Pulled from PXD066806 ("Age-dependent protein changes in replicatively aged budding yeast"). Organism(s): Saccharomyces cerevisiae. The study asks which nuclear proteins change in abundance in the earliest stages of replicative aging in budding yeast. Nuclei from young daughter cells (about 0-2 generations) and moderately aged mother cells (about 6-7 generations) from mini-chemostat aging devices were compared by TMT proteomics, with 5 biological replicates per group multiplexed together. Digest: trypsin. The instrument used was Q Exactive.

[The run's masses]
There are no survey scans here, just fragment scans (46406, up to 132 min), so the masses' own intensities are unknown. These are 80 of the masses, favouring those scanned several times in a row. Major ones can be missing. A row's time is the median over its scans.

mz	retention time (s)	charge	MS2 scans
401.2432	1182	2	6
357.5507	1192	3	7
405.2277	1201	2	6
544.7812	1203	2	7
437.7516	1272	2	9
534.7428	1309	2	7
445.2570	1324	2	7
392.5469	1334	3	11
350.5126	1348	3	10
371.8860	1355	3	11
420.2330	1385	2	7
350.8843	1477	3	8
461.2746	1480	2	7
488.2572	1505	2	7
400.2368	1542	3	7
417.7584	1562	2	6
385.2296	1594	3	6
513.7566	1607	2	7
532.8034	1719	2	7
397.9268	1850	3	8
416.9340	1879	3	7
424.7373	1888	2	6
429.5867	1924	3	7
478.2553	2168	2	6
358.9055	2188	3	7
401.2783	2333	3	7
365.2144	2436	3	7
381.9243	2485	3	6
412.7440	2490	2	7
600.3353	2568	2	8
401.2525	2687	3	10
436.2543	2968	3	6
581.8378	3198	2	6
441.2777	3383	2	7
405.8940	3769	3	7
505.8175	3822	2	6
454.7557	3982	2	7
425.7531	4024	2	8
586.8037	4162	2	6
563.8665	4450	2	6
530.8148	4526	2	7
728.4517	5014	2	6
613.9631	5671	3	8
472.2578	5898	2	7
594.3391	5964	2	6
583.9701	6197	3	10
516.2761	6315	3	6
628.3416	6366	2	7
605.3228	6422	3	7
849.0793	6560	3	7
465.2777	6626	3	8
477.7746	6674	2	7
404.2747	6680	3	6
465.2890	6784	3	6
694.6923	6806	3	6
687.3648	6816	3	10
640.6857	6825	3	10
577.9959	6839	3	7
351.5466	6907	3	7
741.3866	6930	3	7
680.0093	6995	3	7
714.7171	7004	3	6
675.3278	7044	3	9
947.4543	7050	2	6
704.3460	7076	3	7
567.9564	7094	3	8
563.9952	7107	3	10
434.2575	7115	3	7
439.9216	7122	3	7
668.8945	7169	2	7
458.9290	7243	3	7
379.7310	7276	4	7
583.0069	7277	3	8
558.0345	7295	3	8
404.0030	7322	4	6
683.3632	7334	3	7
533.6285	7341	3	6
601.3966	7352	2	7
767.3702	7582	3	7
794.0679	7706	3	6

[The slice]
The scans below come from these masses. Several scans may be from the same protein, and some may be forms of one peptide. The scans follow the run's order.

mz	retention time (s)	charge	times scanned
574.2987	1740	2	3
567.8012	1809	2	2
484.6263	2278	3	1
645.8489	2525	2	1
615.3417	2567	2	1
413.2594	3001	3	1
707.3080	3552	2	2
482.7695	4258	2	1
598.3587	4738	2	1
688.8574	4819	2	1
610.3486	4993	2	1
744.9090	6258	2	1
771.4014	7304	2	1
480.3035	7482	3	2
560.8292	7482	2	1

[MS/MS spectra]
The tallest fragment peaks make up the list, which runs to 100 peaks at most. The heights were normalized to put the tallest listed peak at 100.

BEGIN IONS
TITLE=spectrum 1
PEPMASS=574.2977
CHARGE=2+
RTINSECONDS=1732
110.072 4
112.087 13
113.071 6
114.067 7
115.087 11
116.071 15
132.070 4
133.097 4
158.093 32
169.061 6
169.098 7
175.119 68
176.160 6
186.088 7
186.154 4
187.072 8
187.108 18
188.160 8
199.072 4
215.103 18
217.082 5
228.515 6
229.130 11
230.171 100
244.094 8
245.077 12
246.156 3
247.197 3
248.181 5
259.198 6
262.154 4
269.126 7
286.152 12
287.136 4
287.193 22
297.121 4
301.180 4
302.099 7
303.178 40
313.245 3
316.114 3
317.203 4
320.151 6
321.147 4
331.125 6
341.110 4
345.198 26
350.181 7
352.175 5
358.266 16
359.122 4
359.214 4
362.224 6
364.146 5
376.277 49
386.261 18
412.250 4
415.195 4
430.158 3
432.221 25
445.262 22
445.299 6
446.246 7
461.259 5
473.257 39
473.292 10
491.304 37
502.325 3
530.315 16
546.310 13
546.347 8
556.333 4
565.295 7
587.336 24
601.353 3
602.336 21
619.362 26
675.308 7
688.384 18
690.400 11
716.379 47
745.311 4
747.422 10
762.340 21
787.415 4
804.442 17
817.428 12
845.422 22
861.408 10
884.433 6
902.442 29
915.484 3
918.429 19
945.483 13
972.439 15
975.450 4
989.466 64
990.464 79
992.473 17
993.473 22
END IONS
Peptide candidates:
1. [+229.1629]-GVSGGEEGAR (prob. 0.99)
From: 6-phosphogluconate dehydrogenase, decarboxylating 1 (GND1, P38720)
Annotation:
  112.09 immonium R-NH3
  158.09 y(1)-NH3
  175.12 y(1)
  229.13 y(2)-NH3
  230.17 intact tag
  244.09 internal GGE
  246.16 y(2)
  259.20 a(1)
  286.15 y(3)-NH3
  287.19 b(1)
  303.18 y(3)
  316.11 internal GEE
  331.13 internal SGGE
  358.27 a(2)
  386.26 b(2)
  415.20 y(4)-NH3
  432.22 y(4)
  445.30 a(3)
  473.29 b(3)
  530.32 b(4)
  565.30 parent-H2O^2
  587.34 b(5)
  675.31 y(7)
  688.38 a(6)
  716.38 b(6)
  745.31 y(8)-NH3
  762.34 y(8)
  817.43 a(7)
  845.42 b(7)
  861.41 y(9)
  884.43 b(8)-H2O
  902.44 b(8)

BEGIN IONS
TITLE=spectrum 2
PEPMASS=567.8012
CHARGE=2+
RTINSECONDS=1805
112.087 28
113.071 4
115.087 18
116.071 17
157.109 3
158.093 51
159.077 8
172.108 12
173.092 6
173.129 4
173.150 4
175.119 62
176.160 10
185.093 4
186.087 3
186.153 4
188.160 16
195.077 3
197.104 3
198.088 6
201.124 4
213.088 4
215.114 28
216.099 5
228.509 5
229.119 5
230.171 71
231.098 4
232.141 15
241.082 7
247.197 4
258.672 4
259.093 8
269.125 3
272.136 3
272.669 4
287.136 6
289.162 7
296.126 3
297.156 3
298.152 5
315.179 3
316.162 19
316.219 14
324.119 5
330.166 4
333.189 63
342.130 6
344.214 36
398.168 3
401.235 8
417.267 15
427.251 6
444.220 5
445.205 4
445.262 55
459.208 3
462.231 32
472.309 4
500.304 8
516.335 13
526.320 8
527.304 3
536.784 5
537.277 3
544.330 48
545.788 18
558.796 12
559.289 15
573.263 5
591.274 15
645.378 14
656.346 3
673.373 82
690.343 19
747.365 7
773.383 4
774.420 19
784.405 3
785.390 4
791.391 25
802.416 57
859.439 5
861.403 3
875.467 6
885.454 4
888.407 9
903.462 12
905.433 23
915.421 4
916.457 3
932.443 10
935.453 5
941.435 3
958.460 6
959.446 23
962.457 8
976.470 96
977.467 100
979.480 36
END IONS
Peptide candidates:
1. [+229.1629]-NTVEETGR (prob. 0.99)
From: Phosphatidylinositol-3-phosphatase SAC1 (SAC1, P32368)
Annotation:
  112.09 immonium R-NH3
  157.11 y(1)-H2O
  158.09 y(1)-NH3
  159.08 internal TG
  173.13 internal TV-CO
  175.12 y(1)
  201.12 internal TV
  213.09 internal ET-H2O
  215.11 y(2)-NH3
  229.12 internal VE
  230.17 intact tag
  231.10 internal ET
  232.14 y(2)
  241.08 internal EE-H2O
  259.09 internal EE
  287.14 y(5)-H2O^2
  315.18 y(3)-H2O
  316.16 y(3)-NH3
  316.22 a(1)
  330.17 internal TVE
  333.19 y(3)
  344.21 b(1)
  417.27 a(2)
  427.25 b(2)-H2O
  444.22 y(4)-H2O
  445.21 y(4)-NH3
  445.26 b(2)
  459.21 internal TVEE
  462.23 y(4)
  516.34 a(3)
  526.32 b(3)-H2O
  527.30 b(3)-NH3
  544.33 b(3)
  558.80 parent-H2O^2
  559.29 parent-NH3^2
  573.26 y(5)-H2O
  591.27 y(5)
  645.38 a(4)
  656.35 b(4)-NH3
  673.37 b(4)
  690.34 y(6)
  773.38 y(7)-H2O
  774.42 a(5)
  784.41 b(5)-H2O
  785.39 b(5)-NH3
  791.39 y(7)
  802.42 b(5)
  875.47 a(6)
  885.45 b(6)-H2O
  903.46 b(6)

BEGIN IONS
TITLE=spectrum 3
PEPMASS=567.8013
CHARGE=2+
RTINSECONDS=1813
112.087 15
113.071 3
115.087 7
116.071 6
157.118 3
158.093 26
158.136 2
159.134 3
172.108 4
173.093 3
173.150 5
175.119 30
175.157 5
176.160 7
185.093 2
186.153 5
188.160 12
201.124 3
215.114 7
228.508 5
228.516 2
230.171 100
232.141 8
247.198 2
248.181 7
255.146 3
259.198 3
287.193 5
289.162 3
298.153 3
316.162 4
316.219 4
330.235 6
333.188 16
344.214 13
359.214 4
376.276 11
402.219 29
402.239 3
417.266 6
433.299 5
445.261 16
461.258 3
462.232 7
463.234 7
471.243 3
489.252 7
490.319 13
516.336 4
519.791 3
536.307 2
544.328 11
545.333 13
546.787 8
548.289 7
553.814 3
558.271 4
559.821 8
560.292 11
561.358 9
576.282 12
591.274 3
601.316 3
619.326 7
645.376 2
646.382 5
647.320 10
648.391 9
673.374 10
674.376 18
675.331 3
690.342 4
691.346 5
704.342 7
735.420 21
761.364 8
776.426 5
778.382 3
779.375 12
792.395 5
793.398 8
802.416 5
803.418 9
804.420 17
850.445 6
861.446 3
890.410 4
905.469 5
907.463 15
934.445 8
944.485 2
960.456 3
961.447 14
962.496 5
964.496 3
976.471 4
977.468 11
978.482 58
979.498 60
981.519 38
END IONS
Same precursor as scan 2 and at about the same time. Shared peaks include scan 2's b(4), b(5), y(1), y(2), y(3), y(4), y(5) and y(6).
Peptide candidates:
1. [+229.1629]-NTVEETGR (prob. 0.99)
From: Phosphatidylinositol-3-phosphatase SAC1 (SAC1, P32368)
Annotation:
  112.09 immonium R-NH3
  158.09 y(1)-NH3
  175.12 y(1)
  215.11 y(2)-NH3
  230.17 intact tag
  232.14 y(2)
  316.16 y(3)-NH3
  316.22 a(1)
  333.19 y(3)
  344.21 b(1)
  417.27 a(2)
  445.26 b(2)
  462.23 y(4)
  516.34 a(3)
  544.33 b(3)
  591.27 y(5)
  645.38 a(4)
  673.37 b(4)
  690.34 y(6)
  802.42 b(5)

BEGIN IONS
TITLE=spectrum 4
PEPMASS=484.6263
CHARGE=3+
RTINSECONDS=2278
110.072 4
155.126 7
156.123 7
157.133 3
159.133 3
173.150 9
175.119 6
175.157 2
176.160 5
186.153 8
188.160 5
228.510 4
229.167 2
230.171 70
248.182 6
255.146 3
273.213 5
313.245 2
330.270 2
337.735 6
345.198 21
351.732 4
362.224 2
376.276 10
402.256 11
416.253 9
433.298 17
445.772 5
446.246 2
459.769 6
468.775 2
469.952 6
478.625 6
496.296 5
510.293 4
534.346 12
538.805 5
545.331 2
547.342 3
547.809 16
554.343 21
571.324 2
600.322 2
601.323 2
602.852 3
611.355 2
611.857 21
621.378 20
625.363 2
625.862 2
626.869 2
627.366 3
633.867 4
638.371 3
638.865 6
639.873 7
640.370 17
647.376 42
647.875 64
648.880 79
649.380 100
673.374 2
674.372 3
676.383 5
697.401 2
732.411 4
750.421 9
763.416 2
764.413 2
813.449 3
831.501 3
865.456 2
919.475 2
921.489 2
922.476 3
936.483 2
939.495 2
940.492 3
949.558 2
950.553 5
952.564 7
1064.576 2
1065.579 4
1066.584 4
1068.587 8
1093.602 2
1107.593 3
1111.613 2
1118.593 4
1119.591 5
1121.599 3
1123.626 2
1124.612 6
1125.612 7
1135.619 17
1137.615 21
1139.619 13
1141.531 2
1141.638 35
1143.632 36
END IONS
Peptide candidates:
1. [+229.1629]-DK[+229.1629]ESTGK[+229.1629] (prob. 0.99)
From: Myosin light chain 1 (MLC1, P53141)
Annotation:
  230.17 intact tag
  345.20 b(1)
  351.73 b(2)^2
  376.28 y(1)
  416.25 b(3)^2
  433.30 y(2)
  459.77 b(4)^2
  478.63 parent-H2O^3
  510.29 b(5)^2
  534.35 y(3)
  538.81 b(6)^2
  554.34 y(6)^2
  621.38 y(4)
  732.41 y(5)-H2O
  750.42 y(5)
  831.50 b(3)

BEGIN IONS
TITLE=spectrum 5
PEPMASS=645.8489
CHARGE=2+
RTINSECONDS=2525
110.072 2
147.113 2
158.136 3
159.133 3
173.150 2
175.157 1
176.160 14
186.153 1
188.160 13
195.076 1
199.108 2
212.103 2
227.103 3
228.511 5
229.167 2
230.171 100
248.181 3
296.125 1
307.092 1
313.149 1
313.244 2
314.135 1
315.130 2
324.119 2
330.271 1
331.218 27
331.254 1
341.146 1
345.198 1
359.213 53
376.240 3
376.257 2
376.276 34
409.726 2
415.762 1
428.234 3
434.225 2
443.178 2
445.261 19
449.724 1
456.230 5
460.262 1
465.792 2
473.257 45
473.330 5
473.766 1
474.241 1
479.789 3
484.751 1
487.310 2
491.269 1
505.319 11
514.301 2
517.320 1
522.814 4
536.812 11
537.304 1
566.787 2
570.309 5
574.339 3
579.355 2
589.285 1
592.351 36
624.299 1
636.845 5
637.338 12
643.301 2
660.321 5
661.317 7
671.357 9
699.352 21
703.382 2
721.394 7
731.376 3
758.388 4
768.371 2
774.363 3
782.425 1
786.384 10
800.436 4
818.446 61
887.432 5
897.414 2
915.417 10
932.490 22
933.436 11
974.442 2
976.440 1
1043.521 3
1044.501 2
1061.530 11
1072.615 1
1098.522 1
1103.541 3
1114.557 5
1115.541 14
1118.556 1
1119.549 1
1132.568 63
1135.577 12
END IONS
Peptide candidates:
1. [+229.1629]-ENPESEK[+229.1629] (prob. 0.99)
From: Phosphatidylinositol-3-phosphatase SAC1 (SAC1, P32368)
Annotation:
  199.11 internal PE-CO
  212.10 internal NP
  227.10 internal PE
  230.17 intact tag
  296.13 internal PES-H2O
  314.14 internal PES
  331.22 a(1)
  341.15 internal NPE
  359.21 b(1)
  376.28 y(1)
  409.73 y(5)^2
  443.18 internal PESE
  445.26 a(2)
  456.23 b(2)-NH3
  473.26 b(2)
  487.31 y(2)-H2O
  505.32 y(2)
  570.31 b(3)
  574.34 y(3)-H2O
  592.35 y(3)
  636.85 parent-H2O^2
  637.34 parent-NH3^2
  671.36 a(4)
  699.35 b(4)
  703.38 y(4)-H2O
  721.39 y(4)
  758.39 a(5)
  768.37 b(5)-H2O
  786.38 b(5)
  800.44 y(5)-H2O
  818.45 y(5)
  897.41 b(6)-H2O
  932.49 y(6)

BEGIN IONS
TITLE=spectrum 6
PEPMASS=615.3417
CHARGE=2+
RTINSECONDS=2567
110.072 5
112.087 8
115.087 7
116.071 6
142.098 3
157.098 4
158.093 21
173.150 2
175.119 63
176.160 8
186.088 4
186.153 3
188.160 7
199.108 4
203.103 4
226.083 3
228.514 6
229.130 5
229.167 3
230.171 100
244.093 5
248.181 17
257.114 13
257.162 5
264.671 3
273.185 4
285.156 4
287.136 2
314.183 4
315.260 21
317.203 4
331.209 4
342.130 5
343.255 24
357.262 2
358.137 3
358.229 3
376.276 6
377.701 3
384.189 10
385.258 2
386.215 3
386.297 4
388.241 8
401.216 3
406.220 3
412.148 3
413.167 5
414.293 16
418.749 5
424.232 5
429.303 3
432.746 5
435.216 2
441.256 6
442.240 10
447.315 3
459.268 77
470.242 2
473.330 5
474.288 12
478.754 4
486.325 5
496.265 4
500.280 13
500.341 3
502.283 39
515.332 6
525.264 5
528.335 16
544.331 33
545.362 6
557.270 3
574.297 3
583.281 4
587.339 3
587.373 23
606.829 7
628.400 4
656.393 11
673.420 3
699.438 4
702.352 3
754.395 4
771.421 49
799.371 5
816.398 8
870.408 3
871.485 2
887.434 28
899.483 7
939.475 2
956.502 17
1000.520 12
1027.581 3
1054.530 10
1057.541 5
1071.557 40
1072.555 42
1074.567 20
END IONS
Peptide candidates:
1. [+229.1629]-LANQDQGVR (prob. 0.99)
From: Phosphatidylinositol-3-phosphatase SAC1 (SAC1, P32368)
Annotation:
  112.09 immonium R-NH3
  158.09 y(1)-NH3
  175.12 y(1)
  230.17 intact tag
  257.16 y(2)-NH3
  285.16 internal QGV
  314.18 y(3)-NH3
  315.26 a(1)
  331.21 y(3)
  343.26 b(1)
  358.14 internal NQD
  386.30 a(2)
  414.29 b(2)
  435.22 y(8)-H2O^2
  441.26 y(4)-H2O
  442.24 y(4)-NH3
  459.27 y(4)
  500.34 a(3)
  528.34 b(3)
  557.27 y(5)-NH3
  574.30 y(5)
  606.83 parent-NH3^2
  628.40 a(4)
  656.39 b(4)
  702.35 y(6)
  754.40 b(5)-NH3
  771.42 b(5)
  799.37 y(7)-NH3
  816.40 y(7)
  870.41 y(8)-NH3
  871.49 a(6)
  887.43 y(8)
  899.48 b(6)
  939.48 b(7)-NH3
  956.50 b(7)

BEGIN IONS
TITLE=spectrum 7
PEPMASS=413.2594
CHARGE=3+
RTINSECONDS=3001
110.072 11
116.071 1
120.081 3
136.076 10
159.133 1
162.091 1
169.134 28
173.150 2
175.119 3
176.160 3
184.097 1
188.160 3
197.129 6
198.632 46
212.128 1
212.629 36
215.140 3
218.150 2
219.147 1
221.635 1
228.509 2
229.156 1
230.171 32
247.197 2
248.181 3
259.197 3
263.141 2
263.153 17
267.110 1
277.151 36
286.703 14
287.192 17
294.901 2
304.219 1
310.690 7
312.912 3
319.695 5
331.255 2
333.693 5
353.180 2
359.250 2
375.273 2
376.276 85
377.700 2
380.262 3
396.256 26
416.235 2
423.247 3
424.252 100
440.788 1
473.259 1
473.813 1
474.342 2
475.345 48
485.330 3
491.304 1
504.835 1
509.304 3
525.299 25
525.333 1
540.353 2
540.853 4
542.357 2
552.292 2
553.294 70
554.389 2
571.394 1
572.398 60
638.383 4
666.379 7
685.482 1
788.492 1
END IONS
Peptide candidates:
1. [+229.1629]-GHELPVK[+229.1629] (prob. 0.90)
2. [+229.1629]-GHEIPVK[+229.1629] (prob. 0.10)
These differ only by I and L, which have the same mass.
From: Phosphatidylinositol-3-phosphatase SAC1 (SAC1, P32368) (or a close relative)
Annotation (first sequence):
  110.07 immonium H
  169.13 internal PV-CO
  197.13 internal PV
  212.63 b(2)^2
  230.17 intact tag
  259.20 a(1)
  267.11 internal HE
  277.15 b(3)^2
  286.70 y(3)^2
  287.19 b(1)
  333.69 b(4)^2
  359.25 y(1)-NH3
  376.28 y(1)
  396.26 a(2)
  424.25 b(2)
  475.35 y(2)
  525.30 a(3)
  553.29 b(3)
  554.39 y(3)-H2O
  572.40 y(3)
  638.38 a(4)
  666.38 b(4)
  685.48 y(4)

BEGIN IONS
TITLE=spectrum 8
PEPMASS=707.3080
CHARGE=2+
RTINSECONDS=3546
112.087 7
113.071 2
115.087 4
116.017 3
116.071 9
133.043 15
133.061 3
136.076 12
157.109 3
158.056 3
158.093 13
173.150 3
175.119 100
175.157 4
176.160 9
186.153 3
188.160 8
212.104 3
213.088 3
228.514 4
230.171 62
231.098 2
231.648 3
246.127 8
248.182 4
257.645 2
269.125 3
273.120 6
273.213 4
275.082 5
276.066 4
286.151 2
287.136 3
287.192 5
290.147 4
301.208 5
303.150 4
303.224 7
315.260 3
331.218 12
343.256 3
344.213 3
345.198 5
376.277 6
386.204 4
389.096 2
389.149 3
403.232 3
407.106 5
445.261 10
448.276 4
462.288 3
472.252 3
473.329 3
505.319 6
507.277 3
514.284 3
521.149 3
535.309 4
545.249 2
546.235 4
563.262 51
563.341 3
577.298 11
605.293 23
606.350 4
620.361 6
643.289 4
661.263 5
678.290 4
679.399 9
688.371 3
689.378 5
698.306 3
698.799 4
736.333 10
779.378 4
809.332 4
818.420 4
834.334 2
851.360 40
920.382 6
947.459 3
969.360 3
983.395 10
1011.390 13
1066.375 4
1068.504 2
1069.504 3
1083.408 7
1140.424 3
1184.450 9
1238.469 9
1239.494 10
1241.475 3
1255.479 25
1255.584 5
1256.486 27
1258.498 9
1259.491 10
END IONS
Peptide candidates:
1. [+229.1629]-TNC[+57.0215]MDC[+57.0215]LDR (prob. 0.99)
From: Phosphatidylinositol-3-phosphatase SAC1 (SAC1, P32368)
Annotation:
  112.09 immonium R-NH3
  133.04 immonium C(cam)
  157.11 y(1)-H2O
  158.09 y(1)-NH3
  175.12 y(1)
  230.17 intact tag
  273.12 y(2)-NH3
  275.08 internal NC[+57.0215]
  276.07 internal DC[+57.0215]
  290.15 y(2)
  303.22 a(1)
  331.22 b(1)
  386.20 y(3)-NH3
  389.15 internal DC[+57.0215]L
  403.23 y(3)
  407.11 internal C[+57.0215]MD
  445.26 b(2)
  521.15 internal NC[+57.0215]MD
  545.25 y(4)-H2O
  546.24 y(4)-NH3
  563.26 y(4)
  577.30 a(3)
  605.29 b(3)
  661.26 y(5)-NH3
  678.29 y(5)
  698.31 parent-H2O^2
  698.80 parent-NH3^2
  736.33 b(4)
  809.33 y(6)
  834.33 b(5)-NH3
  851.36 b(5)
  969.36 y(7)
  983.40 a(6)
  1011.39 b(6)
  1066.38 y(8)-NH3
  1083.41 y(8)
  1239.49 b(8)

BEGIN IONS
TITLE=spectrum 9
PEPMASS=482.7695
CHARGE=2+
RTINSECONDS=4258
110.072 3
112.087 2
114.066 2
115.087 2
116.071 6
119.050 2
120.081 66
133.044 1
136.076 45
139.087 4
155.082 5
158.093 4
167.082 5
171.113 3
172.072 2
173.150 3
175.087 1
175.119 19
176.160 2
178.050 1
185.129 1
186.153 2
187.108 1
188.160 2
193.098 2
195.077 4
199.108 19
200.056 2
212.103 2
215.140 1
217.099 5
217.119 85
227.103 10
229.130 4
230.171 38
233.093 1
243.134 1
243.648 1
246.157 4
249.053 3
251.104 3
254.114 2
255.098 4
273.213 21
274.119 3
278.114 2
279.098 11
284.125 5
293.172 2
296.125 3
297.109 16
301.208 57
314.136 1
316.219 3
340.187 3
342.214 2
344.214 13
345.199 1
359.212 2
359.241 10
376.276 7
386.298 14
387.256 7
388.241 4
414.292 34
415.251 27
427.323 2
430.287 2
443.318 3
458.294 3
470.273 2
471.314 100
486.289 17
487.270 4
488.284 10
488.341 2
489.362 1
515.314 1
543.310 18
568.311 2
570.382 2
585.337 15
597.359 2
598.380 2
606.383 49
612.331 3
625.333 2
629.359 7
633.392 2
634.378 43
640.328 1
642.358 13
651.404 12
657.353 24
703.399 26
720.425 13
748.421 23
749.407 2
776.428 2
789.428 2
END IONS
Peptide candidates:
1. [+229.1629]-AIGYNPT (prob. 0.90)
From: Myosin light chain 1 (MLC1, P53141)
Annotation:
  136.08 immonium Y
  171.11 internal IG
  199.11 y(2)-H2O
  212.10 internal NP
  217.12 y(2)
  230.17 intact tag
  273.21 a(1)
  278.11 internal YN
  301.21 b(1)
  314.14 y(3)-NH3
  386.30 a(2)
  414.29 b(2)
  443.32 a(3)
  471.31 b(3)
  606.38 a(4)
  634.38 b(4)
  720.43 a(5)
  748.42 b(5)

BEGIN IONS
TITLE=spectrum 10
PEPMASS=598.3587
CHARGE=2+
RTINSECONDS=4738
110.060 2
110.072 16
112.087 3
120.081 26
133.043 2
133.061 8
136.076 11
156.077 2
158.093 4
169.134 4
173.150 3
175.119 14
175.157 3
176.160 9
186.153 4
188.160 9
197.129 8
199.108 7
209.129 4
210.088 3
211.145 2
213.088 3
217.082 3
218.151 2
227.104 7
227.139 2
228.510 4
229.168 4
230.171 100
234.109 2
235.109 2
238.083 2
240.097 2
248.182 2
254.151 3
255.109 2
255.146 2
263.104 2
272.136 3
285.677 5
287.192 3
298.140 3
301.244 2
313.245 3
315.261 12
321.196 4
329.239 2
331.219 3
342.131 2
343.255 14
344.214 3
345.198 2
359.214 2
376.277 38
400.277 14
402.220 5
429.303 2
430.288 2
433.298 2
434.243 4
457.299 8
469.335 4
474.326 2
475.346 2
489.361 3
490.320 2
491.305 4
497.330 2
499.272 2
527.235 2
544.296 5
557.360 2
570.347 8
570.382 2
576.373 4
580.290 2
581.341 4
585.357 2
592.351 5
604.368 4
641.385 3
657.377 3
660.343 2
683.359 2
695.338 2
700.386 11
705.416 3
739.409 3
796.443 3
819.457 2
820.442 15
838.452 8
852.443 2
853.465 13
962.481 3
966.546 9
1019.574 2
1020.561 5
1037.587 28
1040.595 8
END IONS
Peptide candidates:
1. [+229.1629]-LGGFTDK[+229.1629] (prob. 0.95)
From: 6-phosphogluconate dehydrogenase, decarboxylating 1 (GND1, P38720)
Annotation:
  120.08 immonium F
  230.17 intact tag
  315.26 a(1)
  343.26 b(1)
  376.28 y(1)
  400.28 b(2)
  429.30 a(3)
  457.30 b(3)
  491.31 y(2)
  576.37 a(4)
  592.35 y(3)
  604.37 b(4)
  705.42 b(5)
  796.44 y(5)
  820.44 b(6)
  853.47 y(6)

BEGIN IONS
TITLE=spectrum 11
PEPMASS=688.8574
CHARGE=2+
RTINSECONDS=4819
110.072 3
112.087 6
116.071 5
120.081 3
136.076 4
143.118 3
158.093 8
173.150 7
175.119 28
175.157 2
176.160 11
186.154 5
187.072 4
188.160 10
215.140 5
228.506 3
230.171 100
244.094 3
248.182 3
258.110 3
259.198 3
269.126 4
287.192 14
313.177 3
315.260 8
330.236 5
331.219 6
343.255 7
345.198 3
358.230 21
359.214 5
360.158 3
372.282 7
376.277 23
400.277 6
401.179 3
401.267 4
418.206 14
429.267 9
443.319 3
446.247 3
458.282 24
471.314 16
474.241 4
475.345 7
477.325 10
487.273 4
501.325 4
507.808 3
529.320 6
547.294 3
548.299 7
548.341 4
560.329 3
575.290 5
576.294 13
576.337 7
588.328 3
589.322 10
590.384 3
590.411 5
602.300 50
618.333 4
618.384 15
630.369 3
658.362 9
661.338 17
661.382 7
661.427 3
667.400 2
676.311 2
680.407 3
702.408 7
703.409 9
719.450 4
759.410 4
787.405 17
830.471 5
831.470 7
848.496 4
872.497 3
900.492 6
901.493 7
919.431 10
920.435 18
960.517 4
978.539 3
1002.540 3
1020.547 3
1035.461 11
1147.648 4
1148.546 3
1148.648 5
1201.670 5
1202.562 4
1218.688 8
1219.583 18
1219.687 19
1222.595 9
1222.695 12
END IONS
Peptide candidates:
1. [+229.1629]-IDMLQEGGER (prob. 0.90)
From: Vacuolar protein sorting-associated protein 21 (VPS21, P36017)
Annotation:
  112.09 immonium R-NH3
  158.09 y(1)-NH3
  175.12 y(1)
  230.17 intact tag
  315.26 a(1)
  343.26 b(1)
  401.18 y(4)-NH3
  418.21 y(4)
  458.28 b(2)
  589.32 b(3)
  702.41 b(4)
  830.47 b(5)
  919.43 y(8)

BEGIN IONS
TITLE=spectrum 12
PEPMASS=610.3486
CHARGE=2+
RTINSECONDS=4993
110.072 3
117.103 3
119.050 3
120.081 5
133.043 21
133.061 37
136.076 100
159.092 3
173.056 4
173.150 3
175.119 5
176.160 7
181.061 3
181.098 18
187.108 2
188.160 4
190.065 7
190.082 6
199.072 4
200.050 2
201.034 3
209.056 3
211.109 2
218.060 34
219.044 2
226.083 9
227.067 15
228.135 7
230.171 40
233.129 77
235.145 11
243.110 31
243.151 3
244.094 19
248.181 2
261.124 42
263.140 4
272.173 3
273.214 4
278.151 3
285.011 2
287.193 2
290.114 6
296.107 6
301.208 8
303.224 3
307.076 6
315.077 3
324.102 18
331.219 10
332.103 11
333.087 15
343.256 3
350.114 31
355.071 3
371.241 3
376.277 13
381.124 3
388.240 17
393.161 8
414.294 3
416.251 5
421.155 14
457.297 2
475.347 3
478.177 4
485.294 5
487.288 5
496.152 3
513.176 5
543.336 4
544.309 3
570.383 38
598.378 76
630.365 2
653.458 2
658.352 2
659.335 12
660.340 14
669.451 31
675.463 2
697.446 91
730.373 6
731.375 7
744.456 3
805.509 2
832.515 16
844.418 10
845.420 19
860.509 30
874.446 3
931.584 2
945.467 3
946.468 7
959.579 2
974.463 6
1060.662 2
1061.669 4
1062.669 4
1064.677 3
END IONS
Peptide candidates:
1. [+229.1629]-TGPIVYVQN (prob. 0.99)
From: Phosphatidylinositol-3-phosphatase SAC1 (SAC1, P32368)
Annotation:
  133.06 y(1)
  136.08 immonium Y
  230.17 intact tag
  243.11 y(2)-H2O
  244.09 y(2)-NH3
  303.22 a(1)
  331.22 b(1)
  388.24 b(2)
  457.30 a(3)
  485.29 b(3)
  570.38 a(4)
  598.38 b(4)
  669.45 a(5)
  697.45 b(5)
  832.52 a(6)
  860.51 b(6)
  931.58 a(7)
  959.58 b(7)

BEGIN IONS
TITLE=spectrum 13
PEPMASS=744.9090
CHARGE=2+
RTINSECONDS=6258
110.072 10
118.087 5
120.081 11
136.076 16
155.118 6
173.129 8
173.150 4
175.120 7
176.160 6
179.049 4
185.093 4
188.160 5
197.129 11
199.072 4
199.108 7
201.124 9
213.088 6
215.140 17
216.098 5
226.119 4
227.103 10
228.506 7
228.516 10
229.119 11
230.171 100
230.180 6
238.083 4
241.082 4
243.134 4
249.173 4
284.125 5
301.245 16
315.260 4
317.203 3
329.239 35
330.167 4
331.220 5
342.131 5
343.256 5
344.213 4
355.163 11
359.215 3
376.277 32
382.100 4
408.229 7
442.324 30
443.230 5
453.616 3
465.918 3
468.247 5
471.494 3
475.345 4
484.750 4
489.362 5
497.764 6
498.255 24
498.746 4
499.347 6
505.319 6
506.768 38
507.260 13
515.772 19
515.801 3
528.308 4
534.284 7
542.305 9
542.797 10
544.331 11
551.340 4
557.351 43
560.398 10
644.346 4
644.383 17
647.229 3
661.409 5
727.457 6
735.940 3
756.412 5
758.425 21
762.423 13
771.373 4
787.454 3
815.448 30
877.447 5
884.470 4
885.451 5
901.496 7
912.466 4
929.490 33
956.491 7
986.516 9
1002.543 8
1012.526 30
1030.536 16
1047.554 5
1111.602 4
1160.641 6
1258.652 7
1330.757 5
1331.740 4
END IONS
Peptide candidates:
1. [+229.1629]-VIDSNGNTVEIV (prob. 0.99)
From: Phosphatidylinositol-3-phosphatase SAC1 (SAC1, P32368)
Annotation:
  118.09 y(1)
  230.17 intact tag
  301.25 a(1)
  329.24 b(1)
  330.17 internal TVE
  442.32 b(2)
  557.35 b(3)
  644.38 b(4)
  758.43 b(5)
  787.45 a(6)
  815.45 b(6)
  901.50 a(7)
  912.47 b(7)-NH3
  929.49 b(7)
  1002.54 a(8)
  1012.53 b(8)-H2O
  1030.54 b(8)
  1111.60 b(9)-H2O
  1258.65 b(10)

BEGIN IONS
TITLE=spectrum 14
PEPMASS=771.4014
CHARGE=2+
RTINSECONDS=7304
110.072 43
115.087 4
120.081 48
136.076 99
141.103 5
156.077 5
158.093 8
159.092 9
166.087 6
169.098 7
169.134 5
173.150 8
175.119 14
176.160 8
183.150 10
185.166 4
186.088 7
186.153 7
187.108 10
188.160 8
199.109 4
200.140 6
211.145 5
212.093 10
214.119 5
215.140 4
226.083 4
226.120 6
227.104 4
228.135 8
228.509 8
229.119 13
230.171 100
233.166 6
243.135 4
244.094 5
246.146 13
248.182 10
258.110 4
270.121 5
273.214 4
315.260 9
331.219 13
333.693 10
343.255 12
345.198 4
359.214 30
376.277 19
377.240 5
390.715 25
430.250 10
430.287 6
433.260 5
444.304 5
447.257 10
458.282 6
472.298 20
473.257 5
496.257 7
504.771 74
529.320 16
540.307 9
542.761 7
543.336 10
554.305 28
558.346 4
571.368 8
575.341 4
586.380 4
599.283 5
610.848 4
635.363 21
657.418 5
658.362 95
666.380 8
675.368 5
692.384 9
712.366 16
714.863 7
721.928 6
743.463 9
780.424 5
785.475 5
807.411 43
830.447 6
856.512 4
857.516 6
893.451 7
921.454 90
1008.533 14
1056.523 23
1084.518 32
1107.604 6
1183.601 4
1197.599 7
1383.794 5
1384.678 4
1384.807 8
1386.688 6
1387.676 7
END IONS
Peptide candidates:
1. [+229.1629]-ELYGDNYLVNL (prob. 0.99)
From: Phosphatidylinositol-3-phosphatase SAC1 (SAC1, P32368)
Annotation:
  136.08 immonium Y
  228.14 y(2)-H2O
  229.12 y(2)-NH3
  230.17 intact tag
  246.15 y(2)
  331.22 a(1)
  359.21 b(1)
  444.30 a(2)
  472.30 b(2)
  635.36 b(3)
  692.38 b(4)
  807.41 b(5)
  921.45 b(6)
  1056.52 a(7)
  1084.52 b(7)
  1183.60 y(10)
  1197.60 b(8)

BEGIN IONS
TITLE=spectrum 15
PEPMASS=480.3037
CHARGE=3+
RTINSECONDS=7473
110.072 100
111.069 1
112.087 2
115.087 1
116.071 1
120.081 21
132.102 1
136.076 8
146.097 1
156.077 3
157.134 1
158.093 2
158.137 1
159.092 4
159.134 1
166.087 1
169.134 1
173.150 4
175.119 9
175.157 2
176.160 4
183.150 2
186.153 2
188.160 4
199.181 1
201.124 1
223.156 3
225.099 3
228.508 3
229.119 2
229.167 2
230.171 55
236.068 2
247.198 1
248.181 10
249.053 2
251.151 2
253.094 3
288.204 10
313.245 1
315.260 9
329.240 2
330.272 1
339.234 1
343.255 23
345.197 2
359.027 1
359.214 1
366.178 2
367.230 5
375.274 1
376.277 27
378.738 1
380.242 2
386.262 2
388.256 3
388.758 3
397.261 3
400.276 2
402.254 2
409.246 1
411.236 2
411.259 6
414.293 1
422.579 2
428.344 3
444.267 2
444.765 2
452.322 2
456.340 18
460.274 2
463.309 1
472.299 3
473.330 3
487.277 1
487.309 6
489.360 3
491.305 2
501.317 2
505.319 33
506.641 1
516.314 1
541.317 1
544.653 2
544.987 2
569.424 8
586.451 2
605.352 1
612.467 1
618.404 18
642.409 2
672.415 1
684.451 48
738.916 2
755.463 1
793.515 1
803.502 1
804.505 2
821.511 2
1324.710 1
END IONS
Peptide candidates:
1. [+229.1629]-LLIDHLEK[+229.1629] (prob. 0.99)
From: Phosphatidylinositol-3-phosphatase SAC1 (SAC1, P32368)
Annotation:
  110.07 immonium H
  201.12 internal ID-CO
  223.16 internal HL-CO
  225.10 internal DH-CO
  229.12 internal ID
  230.17 intact tag
  251.15 internal HL
  253.09 internal DH
  315.26 a(1)
  343.26 b(1)
  366.18 internal IDH
  376.28 y(1)
  402.25 b(5)-H2O^2
  411.26 b(5)^2
  428.34 a(2)
  456.34 b(2)
  487.31 y(2)-H2O
  505.32 y(2)
  569.42 b(3)
  618.40 y(3)
  684.45 b(4)
  755.46 y(4)
  793.52 a(5)
  803.50 b(5)-H2O
  821.51 b(5)

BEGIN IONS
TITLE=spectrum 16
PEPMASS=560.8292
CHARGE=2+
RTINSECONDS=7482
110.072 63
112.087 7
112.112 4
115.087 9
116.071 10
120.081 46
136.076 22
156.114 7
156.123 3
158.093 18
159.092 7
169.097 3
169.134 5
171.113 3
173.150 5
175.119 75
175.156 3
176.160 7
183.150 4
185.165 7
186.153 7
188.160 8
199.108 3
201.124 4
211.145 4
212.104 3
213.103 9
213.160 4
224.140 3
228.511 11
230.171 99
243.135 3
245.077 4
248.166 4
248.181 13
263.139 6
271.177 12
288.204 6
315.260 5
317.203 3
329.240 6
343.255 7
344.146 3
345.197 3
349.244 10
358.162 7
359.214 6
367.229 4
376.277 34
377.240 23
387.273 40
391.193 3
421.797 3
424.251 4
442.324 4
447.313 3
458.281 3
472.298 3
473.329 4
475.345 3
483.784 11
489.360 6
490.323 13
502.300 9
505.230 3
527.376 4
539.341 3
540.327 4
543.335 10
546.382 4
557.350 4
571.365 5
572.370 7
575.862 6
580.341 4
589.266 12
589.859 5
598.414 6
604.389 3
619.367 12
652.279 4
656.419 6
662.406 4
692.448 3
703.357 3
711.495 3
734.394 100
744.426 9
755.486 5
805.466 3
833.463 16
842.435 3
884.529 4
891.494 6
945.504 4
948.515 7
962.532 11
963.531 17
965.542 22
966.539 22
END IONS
Peptide candidates:
1. [+229.1629]-FIEDVLR (prob. 0.98)
From: Myosin light chain 1 (MLC1, P53141)
Annotation:
  112.09 immonium R-NH3
  120.08 immonium F
  158.09 y(1)-NH3
  175.12 y(1)
  230.17 intact tag
  271.18 y(2)-NH3
  288.20 y(2)
  344.15 internal EDV
  349.24 a(1)
  358.16 internal IED
  377.24 b(1)
  387.27 y(3)
  490.32 b(2)
  502.30 y(4)
  619.37 b(3)
  734.39 b(4)
  744.43 y(6)
  805.47 a(5)
  833.46 b(5)

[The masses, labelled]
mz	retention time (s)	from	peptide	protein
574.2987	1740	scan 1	[+229.1629]-GVSGGEEGAR	GND1
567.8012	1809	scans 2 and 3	[+229.1629]-NTVEETGR	SAC1
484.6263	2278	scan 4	[+229.1629]-DK[+229.1629]ESTGK[+229.1629]	MLC1
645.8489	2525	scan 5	[+229.1629]-ENPESEK[+229.1629]	SAC1
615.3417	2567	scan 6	[+229.1629]-LANQDQGVR	SAC1
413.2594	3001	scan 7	[+229.1629]-GHELPVK[+229.1629]	SAC1 (or a close relative)
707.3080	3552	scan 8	[+229.1629]-TNC[+57.0215]MDC[+57.0215]LDR	SAC1
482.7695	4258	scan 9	[+229.1629]-AIGYNPT	MLC1
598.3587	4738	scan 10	[+229.1629]-LGGFTDK[+229.1629]	GND1
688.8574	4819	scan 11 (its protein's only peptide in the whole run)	[+229.1629]-IDMLQEGGER	VPS21 (rests on one peptide)
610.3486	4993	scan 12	[+229.1629]-TGPIVYVQN	SAC1
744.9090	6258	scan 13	[+229.1629]-VIDSNGNTVEIV	SAC1
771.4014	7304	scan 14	[+229.1629]-ELYGDNYLVNL	SAC1
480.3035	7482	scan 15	[+229.1629]-LLIDHLEK[+229.1629]	SAC1
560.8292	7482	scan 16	[+229.1629]-FIEDVLR	MLC1

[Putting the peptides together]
- Scans 1 and 10: 2 peptides of 6-phosphogluconate dehydrogenase, decarboxylating 1 (GND1, P38720). These scans cover residues 126-135 and 206-212 of its 489 residues.
- Scans 2, 3, 5, 6, 7, 8, 12, 13, 14 and 15: 9 peptides of Phosphatidylinositol-3-phosphatase SAC1 (SAC1, P32368). These scans cover residues 2-10, 31-39, 74-81, 240-246, 294-304, 309-315, 351-358, 370-381 and 390-398 of its 623 residues. 1 of the peptides could also come from a close relative.
- Scans 4, 9 and 16: 3 peptides of Myosin light chain 1 (MLC1, P53141). These scans cover residues 33-39, 94-100 and 142-148 of its 149 residues.